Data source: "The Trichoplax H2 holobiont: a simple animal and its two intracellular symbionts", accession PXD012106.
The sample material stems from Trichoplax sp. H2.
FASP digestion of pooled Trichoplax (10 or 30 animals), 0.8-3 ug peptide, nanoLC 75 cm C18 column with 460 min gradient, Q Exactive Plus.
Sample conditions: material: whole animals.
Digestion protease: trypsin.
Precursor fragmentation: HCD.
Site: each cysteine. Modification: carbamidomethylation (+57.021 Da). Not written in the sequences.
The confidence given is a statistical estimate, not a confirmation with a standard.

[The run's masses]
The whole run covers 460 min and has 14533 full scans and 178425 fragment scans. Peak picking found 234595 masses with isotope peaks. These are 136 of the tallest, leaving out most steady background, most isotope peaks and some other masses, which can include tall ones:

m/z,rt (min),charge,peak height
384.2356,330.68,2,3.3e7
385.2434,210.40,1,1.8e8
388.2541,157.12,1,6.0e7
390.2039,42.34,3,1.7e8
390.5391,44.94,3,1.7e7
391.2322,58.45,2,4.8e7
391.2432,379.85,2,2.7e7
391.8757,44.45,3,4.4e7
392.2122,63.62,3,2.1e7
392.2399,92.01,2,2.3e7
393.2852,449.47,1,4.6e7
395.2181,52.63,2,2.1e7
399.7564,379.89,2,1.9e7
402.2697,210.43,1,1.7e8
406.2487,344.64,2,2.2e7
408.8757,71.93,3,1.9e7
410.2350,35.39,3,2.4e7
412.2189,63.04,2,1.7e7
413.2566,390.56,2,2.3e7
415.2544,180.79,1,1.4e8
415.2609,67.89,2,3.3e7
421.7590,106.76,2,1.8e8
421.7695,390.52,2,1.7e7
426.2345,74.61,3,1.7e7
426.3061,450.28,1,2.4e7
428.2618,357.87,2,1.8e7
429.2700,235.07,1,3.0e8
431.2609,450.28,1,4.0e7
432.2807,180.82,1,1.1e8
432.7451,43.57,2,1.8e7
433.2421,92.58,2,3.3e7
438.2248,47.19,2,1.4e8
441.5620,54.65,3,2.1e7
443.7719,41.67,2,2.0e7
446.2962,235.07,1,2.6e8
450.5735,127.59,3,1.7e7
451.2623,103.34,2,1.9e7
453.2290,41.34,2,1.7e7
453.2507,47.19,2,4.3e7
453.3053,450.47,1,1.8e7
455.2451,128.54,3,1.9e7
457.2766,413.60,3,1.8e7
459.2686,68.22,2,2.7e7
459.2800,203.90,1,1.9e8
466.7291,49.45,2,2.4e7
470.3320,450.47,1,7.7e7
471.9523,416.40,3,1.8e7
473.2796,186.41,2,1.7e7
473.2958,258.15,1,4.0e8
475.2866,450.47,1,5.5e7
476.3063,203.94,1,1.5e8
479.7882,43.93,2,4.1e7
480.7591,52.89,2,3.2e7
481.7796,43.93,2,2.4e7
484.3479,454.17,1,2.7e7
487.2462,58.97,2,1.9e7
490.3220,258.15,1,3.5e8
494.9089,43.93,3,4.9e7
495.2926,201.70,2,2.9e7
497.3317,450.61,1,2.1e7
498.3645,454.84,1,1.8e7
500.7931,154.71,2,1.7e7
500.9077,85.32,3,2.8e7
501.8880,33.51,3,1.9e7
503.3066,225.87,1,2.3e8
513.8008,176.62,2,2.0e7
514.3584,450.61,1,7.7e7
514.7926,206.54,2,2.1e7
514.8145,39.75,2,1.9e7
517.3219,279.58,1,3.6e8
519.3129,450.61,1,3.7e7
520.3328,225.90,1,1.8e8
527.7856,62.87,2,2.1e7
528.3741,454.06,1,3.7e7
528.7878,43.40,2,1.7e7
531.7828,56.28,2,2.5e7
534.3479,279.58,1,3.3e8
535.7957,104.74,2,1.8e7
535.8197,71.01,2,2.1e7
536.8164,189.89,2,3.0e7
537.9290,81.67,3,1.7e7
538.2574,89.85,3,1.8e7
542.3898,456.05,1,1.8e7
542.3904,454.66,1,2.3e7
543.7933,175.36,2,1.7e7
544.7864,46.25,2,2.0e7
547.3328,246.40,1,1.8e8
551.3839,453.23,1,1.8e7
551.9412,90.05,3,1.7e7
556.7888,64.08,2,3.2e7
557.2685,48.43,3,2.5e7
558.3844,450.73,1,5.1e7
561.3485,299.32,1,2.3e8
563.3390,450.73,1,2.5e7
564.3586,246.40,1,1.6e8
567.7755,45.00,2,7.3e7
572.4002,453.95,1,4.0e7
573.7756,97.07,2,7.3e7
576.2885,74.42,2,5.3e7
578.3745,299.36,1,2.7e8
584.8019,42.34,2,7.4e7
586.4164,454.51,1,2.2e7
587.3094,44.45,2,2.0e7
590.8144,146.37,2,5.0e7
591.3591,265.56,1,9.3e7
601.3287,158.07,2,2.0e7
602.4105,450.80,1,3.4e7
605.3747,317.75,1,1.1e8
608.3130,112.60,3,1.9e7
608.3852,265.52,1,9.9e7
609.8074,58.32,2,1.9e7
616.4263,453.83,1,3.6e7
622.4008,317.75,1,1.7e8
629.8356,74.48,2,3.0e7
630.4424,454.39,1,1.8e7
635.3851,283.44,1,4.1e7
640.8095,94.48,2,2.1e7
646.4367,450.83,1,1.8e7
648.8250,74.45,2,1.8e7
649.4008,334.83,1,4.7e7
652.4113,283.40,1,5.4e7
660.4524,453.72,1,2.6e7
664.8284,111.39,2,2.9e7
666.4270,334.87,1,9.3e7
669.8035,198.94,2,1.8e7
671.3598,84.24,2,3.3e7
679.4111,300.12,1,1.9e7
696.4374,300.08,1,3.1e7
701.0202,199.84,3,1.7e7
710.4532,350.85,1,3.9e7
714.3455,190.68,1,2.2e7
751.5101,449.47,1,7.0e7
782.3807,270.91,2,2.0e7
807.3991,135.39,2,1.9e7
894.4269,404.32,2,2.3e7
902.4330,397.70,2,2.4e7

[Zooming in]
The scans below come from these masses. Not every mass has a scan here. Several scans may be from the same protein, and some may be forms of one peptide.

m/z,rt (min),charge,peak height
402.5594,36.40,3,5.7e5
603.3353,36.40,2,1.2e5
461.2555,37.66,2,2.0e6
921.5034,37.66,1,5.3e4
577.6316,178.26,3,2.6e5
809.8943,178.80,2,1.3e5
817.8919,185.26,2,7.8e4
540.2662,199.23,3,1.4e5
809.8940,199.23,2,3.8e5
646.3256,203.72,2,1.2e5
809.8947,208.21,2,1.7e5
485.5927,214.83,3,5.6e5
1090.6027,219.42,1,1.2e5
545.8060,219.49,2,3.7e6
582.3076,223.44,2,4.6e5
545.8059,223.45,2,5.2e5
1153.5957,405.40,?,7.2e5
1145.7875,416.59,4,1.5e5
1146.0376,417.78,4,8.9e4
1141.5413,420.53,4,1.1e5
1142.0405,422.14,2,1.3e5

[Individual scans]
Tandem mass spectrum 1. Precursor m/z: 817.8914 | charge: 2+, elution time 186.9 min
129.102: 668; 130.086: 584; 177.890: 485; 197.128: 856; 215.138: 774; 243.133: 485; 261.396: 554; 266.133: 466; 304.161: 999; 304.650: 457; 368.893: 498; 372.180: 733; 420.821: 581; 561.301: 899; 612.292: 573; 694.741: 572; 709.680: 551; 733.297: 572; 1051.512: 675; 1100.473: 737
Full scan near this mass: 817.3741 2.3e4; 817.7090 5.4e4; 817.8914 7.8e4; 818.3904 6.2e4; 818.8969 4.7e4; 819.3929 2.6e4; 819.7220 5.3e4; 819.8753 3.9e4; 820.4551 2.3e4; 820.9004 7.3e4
Peak annotations: 561.30 y5; 243.13 b2 +EI; 372.18 b3 +E; 129.10 y1-18; 130.09 y1-17; 215.14 a2
Call: EIEIAQNEM[Oxidation]PGLM[Oxidation]K
Probability correct: 60%
Other contenders: anything else (prob. 40%)

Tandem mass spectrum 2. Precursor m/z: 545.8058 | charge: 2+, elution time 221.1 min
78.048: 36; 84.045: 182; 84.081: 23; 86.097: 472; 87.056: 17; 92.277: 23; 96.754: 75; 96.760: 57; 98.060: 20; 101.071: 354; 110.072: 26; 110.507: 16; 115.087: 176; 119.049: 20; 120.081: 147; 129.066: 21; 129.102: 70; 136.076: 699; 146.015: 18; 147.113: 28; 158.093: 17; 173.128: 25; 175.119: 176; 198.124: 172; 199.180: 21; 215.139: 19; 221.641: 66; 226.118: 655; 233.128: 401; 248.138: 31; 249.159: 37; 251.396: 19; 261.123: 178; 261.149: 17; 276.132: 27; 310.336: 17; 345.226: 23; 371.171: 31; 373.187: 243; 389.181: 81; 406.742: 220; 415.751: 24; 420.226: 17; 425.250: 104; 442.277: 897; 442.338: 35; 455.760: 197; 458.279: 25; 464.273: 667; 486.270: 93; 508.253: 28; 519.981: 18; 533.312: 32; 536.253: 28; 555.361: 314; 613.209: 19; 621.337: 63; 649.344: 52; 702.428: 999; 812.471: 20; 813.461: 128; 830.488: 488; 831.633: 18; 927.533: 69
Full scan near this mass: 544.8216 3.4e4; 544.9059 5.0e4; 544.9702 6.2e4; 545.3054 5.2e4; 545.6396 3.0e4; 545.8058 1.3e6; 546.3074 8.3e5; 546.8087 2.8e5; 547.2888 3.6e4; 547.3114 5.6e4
Peak annotations: 175.12 y1 +R; 345.23 y3 +GI; 442.28 y4 +P; 221.64 y4^2; 555.36 y5 +I; 702.43 y6 +F; 830.49 y7 +Q; 415.75 y7^2; 927.53 y8 +P; 464.27 y8^2; 261.12 b2 +YP; 389.18 b3 +Q; 536.25 b4 +F; 158.09 y1-17; 425.25 y4-17; 813.46 y7-17; 455.76 y8-17^2; 371.17 b3-18; 233.13 a2; 508.25 a4; 198.12 PQ-28 internal; 226.12 PQ internal; 248.14 QF-28 internal; 276.13 QF internal; 373.19 PQF internal; 486.27 PQFI internal; 84.05 immonium Q-17; 86.10 immonium L/I; 101.07 immonium Q; 120.08 immonium F; 136.08 immonium Y
Call: YPQFIPGIR
Probability correct: 99%

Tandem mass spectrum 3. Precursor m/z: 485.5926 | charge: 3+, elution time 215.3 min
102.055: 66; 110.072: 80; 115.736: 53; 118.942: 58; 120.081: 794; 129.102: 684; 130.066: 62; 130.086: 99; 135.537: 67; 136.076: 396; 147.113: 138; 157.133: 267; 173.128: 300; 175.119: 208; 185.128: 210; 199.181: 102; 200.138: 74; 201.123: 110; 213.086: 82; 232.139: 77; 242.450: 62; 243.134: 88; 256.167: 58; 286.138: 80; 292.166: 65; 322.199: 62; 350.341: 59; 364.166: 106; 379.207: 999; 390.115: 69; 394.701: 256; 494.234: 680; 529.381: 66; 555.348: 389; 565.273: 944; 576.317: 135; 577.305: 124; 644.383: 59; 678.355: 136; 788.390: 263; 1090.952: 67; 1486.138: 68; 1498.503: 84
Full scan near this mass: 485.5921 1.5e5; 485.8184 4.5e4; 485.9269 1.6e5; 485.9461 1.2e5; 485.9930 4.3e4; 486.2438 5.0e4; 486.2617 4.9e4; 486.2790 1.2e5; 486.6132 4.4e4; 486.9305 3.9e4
Peak annotations: 175.12 y1 +R; 232.14 y2 +G; 379.21 y3 +F; 494.23 y4 +D; 565.27 y5 +A; 678.36 y6 +L; 292.17 b2 +YK; 577.31 b5 +VAD; 157.13 LA-28 internal; 173.13 IS-28 internal; 185.13 LA internal; 201.12 IS internal; 286.14 VAD internal; 120.08 immonium F; 136.08 immonium Y
Call: YKVADISLADFGR
Probability correct: 99%

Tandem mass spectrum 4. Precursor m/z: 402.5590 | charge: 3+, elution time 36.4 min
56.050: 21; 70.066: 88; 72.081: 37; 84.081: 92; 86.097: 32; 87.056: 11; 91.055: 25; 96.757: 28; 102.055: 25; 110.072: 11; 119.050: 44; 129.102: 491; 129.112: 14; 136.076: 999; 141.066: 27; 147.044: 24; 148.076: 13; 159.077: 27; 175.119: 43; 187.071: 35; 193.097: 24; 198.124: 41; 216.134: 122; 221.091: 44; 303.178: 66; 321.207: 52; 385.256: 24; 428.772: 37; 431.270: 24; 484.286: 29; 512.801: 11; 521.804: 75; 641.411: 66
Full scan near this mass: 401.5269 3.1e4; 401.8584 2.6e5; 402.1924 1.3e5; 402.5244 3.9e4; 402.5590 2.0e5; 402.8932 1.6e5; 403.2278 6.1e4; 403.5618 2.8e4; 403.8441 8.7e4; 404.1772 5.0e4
Peak annotations: 175.12 y1 +R; 303.18 y3 +GA; 431.27 y4 +K; 641.41 y6 +PL; 321.21 y6^2; 385.26 y7^2 +K; 428.77 y8^2 +S; 521.80 y10^2 +GE; 221.09 b2 +YG; 484.29 y9-18^2; 512.80 y10-18^2; 193.10 a2; 159.08 GE-28 internal; 187.07 GE internal; 198.12 SK-18 internal; 216.13 SK internal; 70.07 immonium P; 84.08 immonium K-17; 86.10 immonium L/I; 102.06 immonium E; 129.11 immonium R; 136.08 immonium Y
Call: YGESKPLKGAR
Probability correct: 99%

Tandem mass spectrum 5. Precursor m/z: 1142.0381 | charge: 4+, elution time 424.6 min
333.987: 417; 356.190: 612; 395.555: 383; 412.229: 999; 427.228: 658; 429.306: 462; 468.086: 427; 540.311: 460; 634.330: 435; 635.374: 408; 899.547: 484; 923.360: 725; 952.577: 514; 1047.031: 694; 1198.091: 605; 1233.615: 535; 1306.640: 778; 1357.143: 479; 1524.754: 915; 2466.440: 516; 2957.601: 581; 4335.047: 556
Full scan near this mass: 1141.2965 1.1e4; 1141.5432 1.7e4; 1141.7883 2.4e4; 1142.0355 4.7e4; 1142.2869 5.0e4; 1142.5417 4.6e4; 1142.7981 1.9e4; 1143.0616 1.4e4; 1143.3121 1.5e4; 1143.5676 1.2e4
Peak annotations: 412.23 y3 +HQK; 1524.75 y14; 1047.03 y19^2; 1306.64 y24^2; 923.36 b8
Call: GETDDEYIWCIEQTLVFAN[Deamidated]GEPLNMILDDGGDLTNLVHQK at M+1
Probability correct: 55%
Other contenders: anything else (prob. 45%)

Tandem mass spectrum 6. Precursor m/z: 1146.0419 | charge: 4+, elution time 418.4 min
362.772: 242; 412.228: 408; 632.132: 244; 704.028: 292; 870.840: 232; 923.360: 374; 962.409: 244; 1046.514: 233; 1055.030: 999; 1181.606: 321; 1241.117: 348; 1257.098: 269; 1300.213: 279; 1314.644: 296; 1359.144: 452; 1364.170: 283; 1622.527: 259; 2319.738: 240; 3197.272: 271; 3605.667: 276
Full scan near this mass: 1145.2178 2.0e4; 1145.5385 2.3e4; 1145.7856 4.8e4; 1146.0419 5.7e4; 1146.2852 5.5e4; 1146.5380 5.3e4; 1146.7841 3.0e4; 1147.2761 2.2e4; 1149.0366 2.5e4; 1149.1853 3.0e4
Peak annotations: 412.23 y3 +HQK; 1181.61 y11; 1055.03 y19^2; 1241.12 y23^2; 1314.64 y24^2 +F; 1364.17 y25^2 +V; 923.36 b8; 1046.51 y19-17^2
Call: GETDDEYIWCIEQTLVFAN[Deamidated]GEPLNM[Oxidation]ILDDGGDLTNLVHQK at M+1
Probability correct: 55%
Other contenders: anything else (prob. 45%)

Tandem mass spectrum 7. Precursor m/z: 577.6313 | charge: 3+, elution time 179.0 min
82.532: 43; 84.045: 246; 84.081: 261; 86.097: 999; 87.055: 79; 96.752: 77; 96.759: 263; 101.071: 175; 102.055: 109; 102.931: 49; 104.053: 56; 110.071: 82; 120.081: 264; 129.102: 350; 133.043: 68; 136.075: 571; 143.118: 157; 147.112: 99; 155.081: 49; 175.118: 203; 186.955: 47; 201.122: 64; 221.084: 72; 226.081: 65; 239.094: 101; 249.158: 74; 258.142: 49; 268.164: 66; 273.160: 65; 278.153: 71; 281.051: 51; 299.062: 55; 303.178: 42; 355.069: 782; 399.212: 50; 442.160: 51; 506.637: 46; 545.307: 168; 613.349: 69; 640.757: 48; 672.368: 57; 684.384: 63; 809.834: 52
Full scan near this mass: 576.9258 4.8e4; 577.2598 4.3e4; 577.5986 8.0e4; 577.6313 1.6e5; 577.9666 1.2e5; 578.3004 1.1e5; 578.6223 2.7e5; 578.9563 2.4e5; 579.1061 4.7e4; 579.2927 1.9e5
Peak annotations: 147.11 y1 +K; 278.15 y2 +M; 545.31 y5 +PGL; 273.16 y5^2; 258.14 b2 +KE; 613.35 b5 +IEI; 684.38 b6 +A; 129.10 y1-18; 268.16 PGL internal; 84.05 immonium E-18; 84.08 immonium K-17; 86.10 immonium L/I; 87.06 immonium N; 101.07 immonium Q; 102.06 immonium E; 104.05 immonium M
Call: KEIEIAQNEMPGLMK
Probability correct: 90%

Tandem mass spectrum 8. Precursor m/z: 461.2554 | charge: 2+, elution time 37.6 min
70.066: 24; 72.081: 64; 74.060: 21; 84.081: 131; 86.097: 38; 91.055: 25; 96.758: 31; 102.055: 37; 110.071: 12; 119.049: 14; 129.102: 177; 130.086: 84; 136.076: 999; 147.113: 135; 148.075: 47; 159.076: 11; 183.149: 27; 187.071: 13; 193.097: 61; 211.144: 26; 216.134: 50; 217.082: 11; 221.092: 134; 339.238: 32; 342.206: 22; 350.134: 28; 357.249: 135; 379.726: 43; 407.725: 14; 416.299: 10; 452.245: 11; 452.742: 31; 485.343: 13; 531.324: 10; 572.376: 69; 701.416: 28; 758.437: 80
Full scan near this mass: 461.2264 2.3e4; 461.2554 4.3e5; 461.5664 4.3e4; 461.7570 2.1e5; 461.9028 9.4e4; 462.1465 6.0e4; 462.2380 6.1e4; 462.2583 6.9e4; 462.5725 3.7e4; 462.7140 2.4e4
Compared with scan 4, the neutral mass is about 284.16 Da lighter. The peaks in common include scan 4's b2. Moved by the same mass, divided by the ion's charge: scan 4's y4 to 147.11 (y1 here), y6 to 357.25 (y3 here), y10^2 to 379.73 (y7^2 here).
Peak annotations: 147.11 y1 +K; 357.25 y3 +PL; 485.34 y4 +K; 572.38 y5 +S; 701.42 y6 +E; 758.44 y7 +G; 379.73 y7^2; 221.09 b2 +YG; 350.13 b3 +E; 129.10 y1-18; 130.09 y1-17; 339.24 y3-18; 342.21 y6-18^2; 193.10 a2; 452.25 precursor-18^2; 452.74 precursor-17^2; 159.08 GE-28 internal; 183.15 PL-28 internal; 187.07 GE internal; 211.14 PL internal; 216.13 SK internal; 217.08 ES internal; 70.07 immonium P; 84.08 immonium K-17; 86.10 immonium L/I; 102.06 immonium E; 136.08 immonium Y
Call: YGESKPLK
Probability correct: 99%

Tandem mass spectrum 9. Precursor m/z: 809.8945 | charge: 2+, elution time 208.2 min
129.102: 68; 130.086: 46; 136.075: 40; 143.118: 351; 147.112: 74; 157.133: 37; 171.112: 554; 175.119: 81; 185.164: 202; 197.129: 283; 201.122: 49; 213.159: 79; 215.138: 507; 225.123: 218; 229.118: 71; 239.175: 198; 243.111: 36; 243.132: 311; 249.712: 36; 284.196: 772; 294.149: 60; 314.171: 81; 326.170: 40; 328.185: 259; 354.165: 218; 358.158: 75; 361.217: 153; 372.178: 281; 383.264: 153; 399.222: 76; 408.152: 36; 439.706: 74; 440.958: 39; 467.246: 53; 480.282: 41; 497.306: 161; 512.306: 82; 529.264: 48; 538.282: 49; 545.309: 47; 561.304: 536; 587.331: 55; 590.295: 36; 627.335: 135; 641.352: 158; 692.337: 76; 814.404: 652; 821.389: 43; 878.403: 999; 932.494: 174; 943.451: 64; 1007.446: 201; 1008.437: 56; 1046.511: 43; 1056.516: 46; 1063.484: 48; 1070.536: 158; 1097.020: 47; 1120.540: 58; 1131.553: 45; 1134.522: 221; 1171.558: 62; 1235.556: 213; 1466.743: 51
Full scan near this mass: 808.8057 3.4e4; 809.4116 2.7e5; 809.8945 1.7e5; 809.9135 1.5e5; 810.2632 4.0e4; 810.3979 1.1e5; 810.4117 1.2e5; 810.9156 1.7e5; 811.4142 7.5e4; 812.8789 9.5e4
Peak annotations: 147.11 y1 +K; 294.15 y2 +M[Oxidation]; 561.30 y5 +PGL; 692.34 y6 +M; 821.39 y7 +E; 1063.48 y9 +QN; 1134.52 y10 +A; 243.13 b2 +EI; 372.18 b3 +E; 129.10 y1-18; 130.09 y1-17; 497.31 y5-64; 225.12 b2-18; 354.17 b3-18; 467.25 b4-18; 538.28 b5-18; 215.14 a2; 314.17 EIA internal
Call: EIEIAQNEMPGLM[Oxidation]K
Probability correct: 98%
Looks chimeric with: AVLVDLEPGTM[Oxidation]DSVR, charge 2, m/z 809.41; its peaks: 171.11 b2; 175.12 y1; 284.20 b3; 361.22 y3; 383.26 b4; 878.40 y8; 1007.45 y9; 1235.56 y11

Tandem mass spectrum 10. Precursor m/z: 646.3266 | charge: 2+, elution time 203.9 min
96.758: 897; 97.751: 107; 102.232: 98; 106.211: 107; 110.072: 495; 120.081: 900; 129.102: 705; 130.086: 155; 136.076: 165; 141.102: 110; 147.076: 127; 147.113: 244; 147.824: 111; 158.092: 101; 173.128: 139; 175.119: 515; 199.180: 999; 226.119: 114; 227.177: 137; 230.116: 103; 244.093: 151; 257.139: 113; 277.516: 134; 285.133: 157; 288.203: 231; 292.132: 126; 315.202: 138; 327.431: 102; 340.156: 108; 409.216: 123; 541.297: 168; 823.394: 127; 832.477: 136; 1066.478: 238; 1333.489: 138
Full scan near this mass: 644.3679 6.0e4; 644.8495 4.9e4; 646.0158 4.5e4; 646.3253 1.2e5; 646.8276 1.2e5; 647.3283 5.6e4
Peak annotations: nothing assigned
Call: not identified

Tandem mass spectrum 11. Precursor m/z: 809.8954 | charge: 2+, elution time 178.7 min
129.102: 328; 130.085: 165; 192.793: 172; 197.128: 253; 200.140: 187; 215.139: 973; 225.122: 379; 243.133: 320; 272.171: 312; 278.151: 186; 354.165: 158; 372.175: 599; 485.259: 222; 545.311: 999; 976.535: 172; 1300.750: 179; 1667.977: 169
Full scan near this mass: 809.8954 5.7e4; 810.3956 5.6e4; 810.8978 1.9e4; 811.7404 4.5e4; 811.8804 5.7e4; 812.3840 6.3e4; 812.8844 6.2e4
Peak annotations: 278.15 y2 +MK; 545.31 y5 +PGL; 243.13 b2 +EI; 372.18 b3 +E; 485.26 b4 +I; 129.10 y1-18; 130.09 y1-17; 225.12 b2-18; 354.17 b3-18; 215.14 a2
Call: EIEIAQNEM[Oxidation]PGLMK
Probability correct: 90%

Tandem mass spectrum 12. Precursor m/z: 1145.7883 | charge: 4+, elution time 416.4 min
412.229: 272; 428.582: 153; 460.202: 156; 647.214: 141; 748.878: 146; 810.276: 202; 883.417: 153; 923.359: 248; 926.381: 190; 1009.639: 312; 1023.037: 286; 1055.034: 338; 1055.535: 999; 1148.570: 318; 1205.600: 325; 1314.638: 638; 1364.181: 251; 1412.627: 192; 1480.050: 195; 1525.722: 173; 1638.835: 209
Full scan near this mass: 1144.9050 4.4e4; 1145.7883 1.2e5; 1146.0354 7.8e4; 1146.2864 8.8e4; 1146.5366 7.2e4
Peak annotations: 412.23 y3 +HQK; 1525.72 y14; 1638.84 y15 +I; 1055.54 y19^2; 1148.57 y21^2 +GE; 1205.60 y22^2 +N; 1314.64 y24^2 +FA; 1364.18 y25^2 +V; 647.21 b6; 810.28 b7 +Y; 923.36 b8 +I; 460.20 IWC internal
Call: GETDDEYIWCIEQTLVFANGEPLNM[Oxidation]ILDDGGDLTN[Deamidated]LVHQK
Probability correct: 40%
Other contenders: GETDDEYIWCIEQTLVFAN[Deamidated]GEPLNM[Oxidation]ILDDGGDLTNLVHQK (prob. 15%); GETDDEYIWCIEQTLVFANGEPLN[Deamidated]M[Oxidation]ILDDGGDLTNLVHQK (prob. 15%); anything else (prob. 30%)

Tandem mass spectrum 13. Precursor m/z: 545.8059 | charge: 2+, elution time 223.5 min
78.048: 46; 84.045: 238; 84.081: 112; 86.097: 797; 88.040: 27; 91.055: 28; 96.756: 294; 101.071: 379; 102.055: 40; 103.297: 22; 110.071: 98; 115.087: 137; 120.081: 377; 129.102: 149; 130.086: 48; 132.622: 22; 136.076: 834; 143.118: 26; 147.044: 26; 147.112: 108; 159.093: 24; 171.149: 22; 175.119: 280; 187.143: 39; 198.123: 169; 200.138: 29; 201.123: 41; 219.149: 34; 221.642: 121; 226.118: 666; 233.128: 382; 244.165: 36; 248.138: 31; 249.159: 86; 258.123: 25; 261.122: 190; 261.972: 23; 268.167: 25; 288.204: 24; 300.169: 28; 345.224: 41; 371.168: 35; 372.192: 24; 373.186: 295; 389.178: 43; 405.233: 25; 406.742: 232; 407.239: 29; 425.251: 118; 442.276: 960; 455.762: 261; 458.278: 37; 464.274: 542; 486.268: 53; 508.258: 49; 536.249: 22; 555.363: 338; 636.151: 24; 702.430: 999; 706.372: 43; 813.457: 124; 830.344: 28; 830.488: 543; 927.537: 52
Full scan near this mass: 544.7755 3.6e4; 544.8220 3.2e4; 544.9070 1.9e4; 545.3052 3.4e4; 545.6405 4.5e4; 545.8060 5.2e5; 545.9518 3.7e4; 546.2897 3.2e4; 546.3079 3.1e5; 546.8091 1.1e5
The same precursor as scan 2, but 2 min later. The peaks in common include scan 2's y3, y4, y4^2, y5, y6, y7, y8 and y8^2.
Peak annotations: 175.12 y1 +R; 288.20 y2 +I; 345.22 y3 +G; 442.28 y4 +P; 221.64 y4^2; 555.36 y5 +I; 702.43 y6 +F; 830.49 y7 +Q; 927.54 y8 +P; 464.27 y8^2; 261.12 b2 +YP; 389.18 b3 +Q; 536.25 b4 +F; 425.25 y4-17; 813.46 y7-17; 407.24 y7-17^2; 455.76 y8-17^2; 371.17 b3-18; 233.13 a2; 508.26 a4; 198.12 PQ-28 internal; 226.12 PQ internal; 268.17 IPG internal; 373.19 PQF internal; 486.27 PQFI internal; 84.05 immonium Q-17; 86.10 immonium L/I; 101.07 immonium Q; 120.08 immonium F; 136.08 immonium Y
Call: YPQFIPGIR
Probability correct: 99%

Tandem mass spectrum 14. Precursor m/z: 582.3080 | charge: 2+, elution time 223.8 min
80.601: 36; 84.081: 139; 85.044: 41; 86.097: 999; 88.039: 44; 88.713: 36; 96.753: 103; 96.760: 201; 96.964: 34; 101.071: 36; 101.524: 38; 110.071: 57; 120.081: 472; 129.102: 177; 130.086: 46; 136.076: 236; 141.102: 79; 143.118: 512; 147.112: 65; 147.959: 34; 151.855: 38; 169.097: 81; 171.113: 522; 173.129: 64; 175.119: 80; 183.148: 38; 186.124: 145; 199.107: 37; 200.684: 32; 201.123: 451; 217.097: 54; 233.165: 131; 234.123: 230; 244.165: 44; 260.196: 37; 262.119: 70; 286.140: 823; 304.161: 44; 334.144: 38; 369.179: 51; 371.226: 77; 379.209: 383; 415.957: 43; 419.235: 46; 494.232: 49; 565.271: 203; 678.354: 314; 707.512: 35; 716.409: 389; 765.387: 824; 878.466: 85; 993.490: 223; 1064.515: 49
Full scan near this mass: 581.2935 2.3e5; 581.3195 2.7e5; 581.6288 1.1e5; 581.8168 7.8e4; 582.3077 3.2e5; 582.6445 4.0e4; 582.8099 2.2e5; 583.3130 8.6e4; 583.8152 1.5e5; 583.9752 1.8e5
Against scan 3, the neutral mass is about 291.15 Da lighter. Shared peaks include scan 3's y1, y3, y4, y5 and y6.
Peak annotations: 175.12 y1 +R; 379.21 y3 +FG; 494.23 y4 +D; 565.27 y5 +A; 678.35 y6 +L; 765.39 y7 +S; 878.47 y8 +I; 993.49 y9 +D; 171.11 b2 +VA; 286.14 b3 +D; 143.12 a2; 173.13 IS-28 internal; 201.12 IS internal; 86.10 immonium L/I; 88.04 immonium D; 120.08 immonium F
Call: VADISLADFGR
Probability correct: 99%

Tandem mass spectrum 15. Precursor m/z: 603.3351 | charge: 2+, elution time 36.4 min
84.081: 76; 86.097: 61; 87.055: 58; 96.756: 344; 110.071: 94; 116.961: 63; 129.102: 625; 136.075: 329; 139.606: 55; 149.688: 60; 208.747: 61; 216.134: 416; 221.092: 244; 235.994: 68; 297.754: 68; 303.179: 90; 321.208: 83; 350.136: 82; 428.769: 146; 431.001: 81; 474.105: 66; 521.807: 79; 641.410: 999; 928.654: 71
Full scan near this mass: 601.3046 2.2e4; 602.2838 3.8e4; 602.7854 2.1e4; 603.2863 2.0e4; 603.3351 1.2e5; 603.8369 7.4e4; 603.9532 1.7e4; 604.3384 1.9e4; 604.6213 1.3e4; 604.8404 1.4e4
Same neutral mass as scan 4, in a different charge state and at about the same time. Shared peaks include that scan's b2, y3, y6, y6^2, y8^2 and y10^2.
Peak annotations: 303.18 y3 +GAR; 641.41 y6 +PLK; 321.21 y6^2; 428.77 y8^2 +SK; 521.81 y10^2 +GE; 221.09 b2 +YG; 350.14 b3 +E; 216.13 SK internal; 84.08 immonium K-17; 86.10 immonium L/I; 136.08 immonium Y
Call: YGESKPLKGAR
Probability correct: 99%

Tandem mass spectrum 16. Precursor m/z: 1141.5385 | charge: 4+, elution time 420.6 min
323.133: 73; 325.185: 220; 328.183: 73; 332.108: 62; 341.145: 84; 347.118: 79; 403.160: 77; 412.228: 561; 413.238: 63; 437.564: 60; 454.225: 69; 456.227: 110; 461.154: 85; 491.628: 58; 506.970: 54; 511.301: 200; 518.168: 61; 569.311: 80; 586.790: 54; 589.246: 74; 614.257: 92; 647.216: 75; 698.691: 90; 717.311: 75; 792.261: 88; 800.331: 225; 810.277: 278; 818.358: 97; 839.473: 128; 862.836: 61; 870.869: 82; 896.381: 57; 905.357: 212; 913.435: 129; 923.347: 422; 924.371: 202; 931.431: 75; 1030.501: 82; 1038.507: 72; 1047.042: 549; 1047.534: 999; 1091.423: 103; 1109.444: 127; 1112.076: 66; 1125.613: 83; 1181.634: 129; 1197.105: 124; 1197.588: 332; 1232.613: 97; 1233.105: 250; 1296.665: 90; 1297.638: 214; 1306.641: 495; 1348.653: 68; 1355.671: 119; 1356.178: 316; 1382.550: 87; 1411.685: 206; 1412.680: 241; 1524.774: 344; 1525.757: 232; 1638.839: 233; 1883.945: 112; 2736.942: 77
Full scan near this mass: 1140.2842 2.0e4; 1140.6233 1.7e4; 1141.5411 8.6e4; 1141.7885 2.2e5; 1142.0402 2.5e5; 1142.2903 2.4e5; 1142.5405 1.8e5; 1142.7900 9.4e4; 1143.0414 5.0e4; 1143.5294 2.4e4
Peak annotations: 412.23 y3 +HQK; 511.30 y4 +V; 839.47 y7 +TNL; 1181.63 y11; 1296.67 y12 +D; 1411.69 y13 +D; 1524.77 y14 +L; 1047.04 y19^2; 1197.11 y22^2 +NGE; 1232.61 y23^2 +A; 1355.67 y25^2 +VF; 518.17 b5; 647.22 b6 +E; 810.28 b7 +Y; 923.35 b8 +I; 1109.44 b9 +W; 1382.55 b11 +CI; 1038.51 y19-17^2; 1297.64 y24-17^2; 1638.84 y30-18^2; 792.26 b7-18; 905.36 b8-18; 1091.42 b9-18; 325.19 PLN internal; 332.11 TDD internal; 347.12 WC internal; 456.23 PLNM internal; 461.15 ETDD internal; 569.31 PLNMI internal; 589.25 WCIE internal; 1233.11 y23^2 iso1; 1356.18 y25^2 iso1; 1412.68 y13 iso1
Call: GETDDEYIWCIEQTLVFANGEPLNMILDDGGDLTNLVHQK
Probability correct: 90%

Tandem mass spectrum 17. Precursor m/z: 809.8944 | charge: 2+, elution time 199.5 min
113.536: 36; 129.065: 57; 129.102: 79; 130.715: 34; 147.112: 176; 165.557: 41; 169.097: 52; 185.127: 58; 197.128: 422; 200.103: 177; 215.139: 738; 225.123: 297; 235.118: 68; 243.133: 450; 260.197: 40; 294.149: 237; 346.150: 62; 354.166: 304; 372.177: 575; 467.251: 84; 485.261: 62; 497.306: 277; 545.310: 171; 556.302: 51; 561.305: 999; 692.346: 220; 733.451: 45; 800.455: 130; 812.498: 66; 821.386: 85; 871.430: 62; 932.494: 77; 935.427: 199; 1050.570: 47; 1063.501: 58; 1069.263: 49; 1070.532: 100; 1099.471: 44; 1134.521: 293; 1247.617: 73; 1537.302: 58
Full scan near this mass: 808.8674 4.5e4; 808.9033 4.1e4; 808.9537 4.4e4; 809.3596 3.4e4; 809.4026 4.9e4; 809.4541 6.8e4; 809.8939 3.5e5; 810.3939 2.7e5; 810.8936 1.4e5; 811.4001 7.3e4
Same precursor as scan 9, but 9 min earlier. The peaks in common include that scan's b3, y1, y2, y5, y6, y7, y9 and y10.
Peak annotations: 147.11 y1 +K; 294.15 y2 +M[Oxidation]; 561.31 y5 +PGL; 692.35 y6 +M; 821.39 y7 +E; 935.43 y8 +N; 1063.50 y9 +Q; 1134.52 y10 +A; 1247.62 y11 +I; 243.13 b2 +EI; 372.18 b3 +E; 485.26 b4 +I; 556.30 b5 +A; 129.10 y1-18; 497.31 y5-64; 871.43 y8-64; 1070.53 y10-64; 225.12 b2-18; 354.17 b3-18; 467.25 b4-18; 215.14 a2; 185.13 IA internal; 200.10 AQ internal
Call: EIEIAQNEMPGLM[Oxidation]K
Probability correct: 98%

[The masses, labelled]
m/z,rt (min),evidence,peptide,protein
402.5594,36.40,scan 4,YGESKPLKGAR,Adenosylhomocysteinase (B3RVD8)
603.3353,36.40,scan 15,YGESKPLKGAR,Adenosylhomocysteinase (B3RVD8)
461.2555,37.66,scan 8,YGESKPLK,Adenosylhomocysteinase (B3RVD8)
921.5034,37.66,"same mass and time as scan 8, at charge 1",YGESKPLK,Adenosylhomocysteinase (B3RVD8)
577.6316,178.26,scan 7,KEIEIAQNEMPGLMK,Adenosylhomocysteinase (B3RVD8)
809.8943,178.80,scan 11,EIEIAQNEM[Oxidation]PGLMK,Adenosylhomocysteinase (B3RVD8)
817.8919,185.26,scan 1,EIEIAQNEM[Oxidation]PGLM[Oxidation]K (uncertain),"Adenosylhomocysteinase (B3RVD8), if the peptide is right"
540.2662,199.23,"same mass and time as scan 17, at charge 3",EIEIAQNEMPGLM[Oxidation]K,Adenosylhomocysteinase (B3RVD8)
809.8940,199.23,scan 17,EIEIAQNEMPGLM[Oxidation]K,Adenosylhomocysteinase (B3RVD8)
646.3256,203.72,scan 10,no label,-
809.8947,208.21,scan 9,EIEIAQNEMPGLM[Oxidation]K,Adenosylhomocysteinase (B3RVD8)
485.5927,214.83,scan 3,YKVADISLADFGR,Adenosylhomocysteinase (B3RVD8)
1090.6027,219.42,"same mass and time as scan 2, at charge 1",YPQFIPGIR,Adenosylhomocysteinase (B3RVD8)
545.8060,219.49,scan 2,YPQFIPGIR,Adenosylhomocysteinase (B3RVD8)
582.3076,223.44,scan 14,VADISLADFGR,Adenosylhomocysteinase (B3RVD8)
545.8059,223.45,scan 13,YPQFIPGIR,Adenosylhomocysteinase (B3RVD8)
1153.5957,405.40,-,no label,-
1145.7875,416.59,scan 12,GETDDEYIWCIEQTLVFANGEPLNM[Oxidation]ILDDGGDLTN[Deamidated]LVHQK (only a guess),"Adenosylhomocysteinase (B3RVD8), if the peptide is right"
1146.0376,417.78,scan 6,GETDDEYIWCIEQTLVFAN[Deamidated]GEPLNM[Oxidation]ILDDGGDLTNLVHQK at M+1 (uncertain),"Adenosylhomocysteinase (B3RVD8), if the peptide is right"
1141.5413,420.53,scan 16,GETDDEYIWCIEQTLVFANGEPLNMILDDGGDLTNLVHQK,Adenosylhomocysteinase (B3RVD8)
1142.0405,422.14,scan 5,GETDDEYIWCIEQTLVFAN[Deamidated]GEPLNMILDDGGDLTNLVHQK at M+1 (uncertain),"Adenosylhomocysteinase (B3RVD8), if the peptide is right"

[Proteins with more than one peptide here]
- Scans 2, 3, 4, 7, 8, 9, 11, 13, 14, 15, 16 and 17: 8 peptides of Adenosylhomocysteinase (TRIADDRAFT_63278, B3RVD8, Trichoplax adhaerens). These scans cover residues 7-34, 39-49 and 104-152 of its 433 residues. Scans 1, 5, 6 and 12 may belong here too.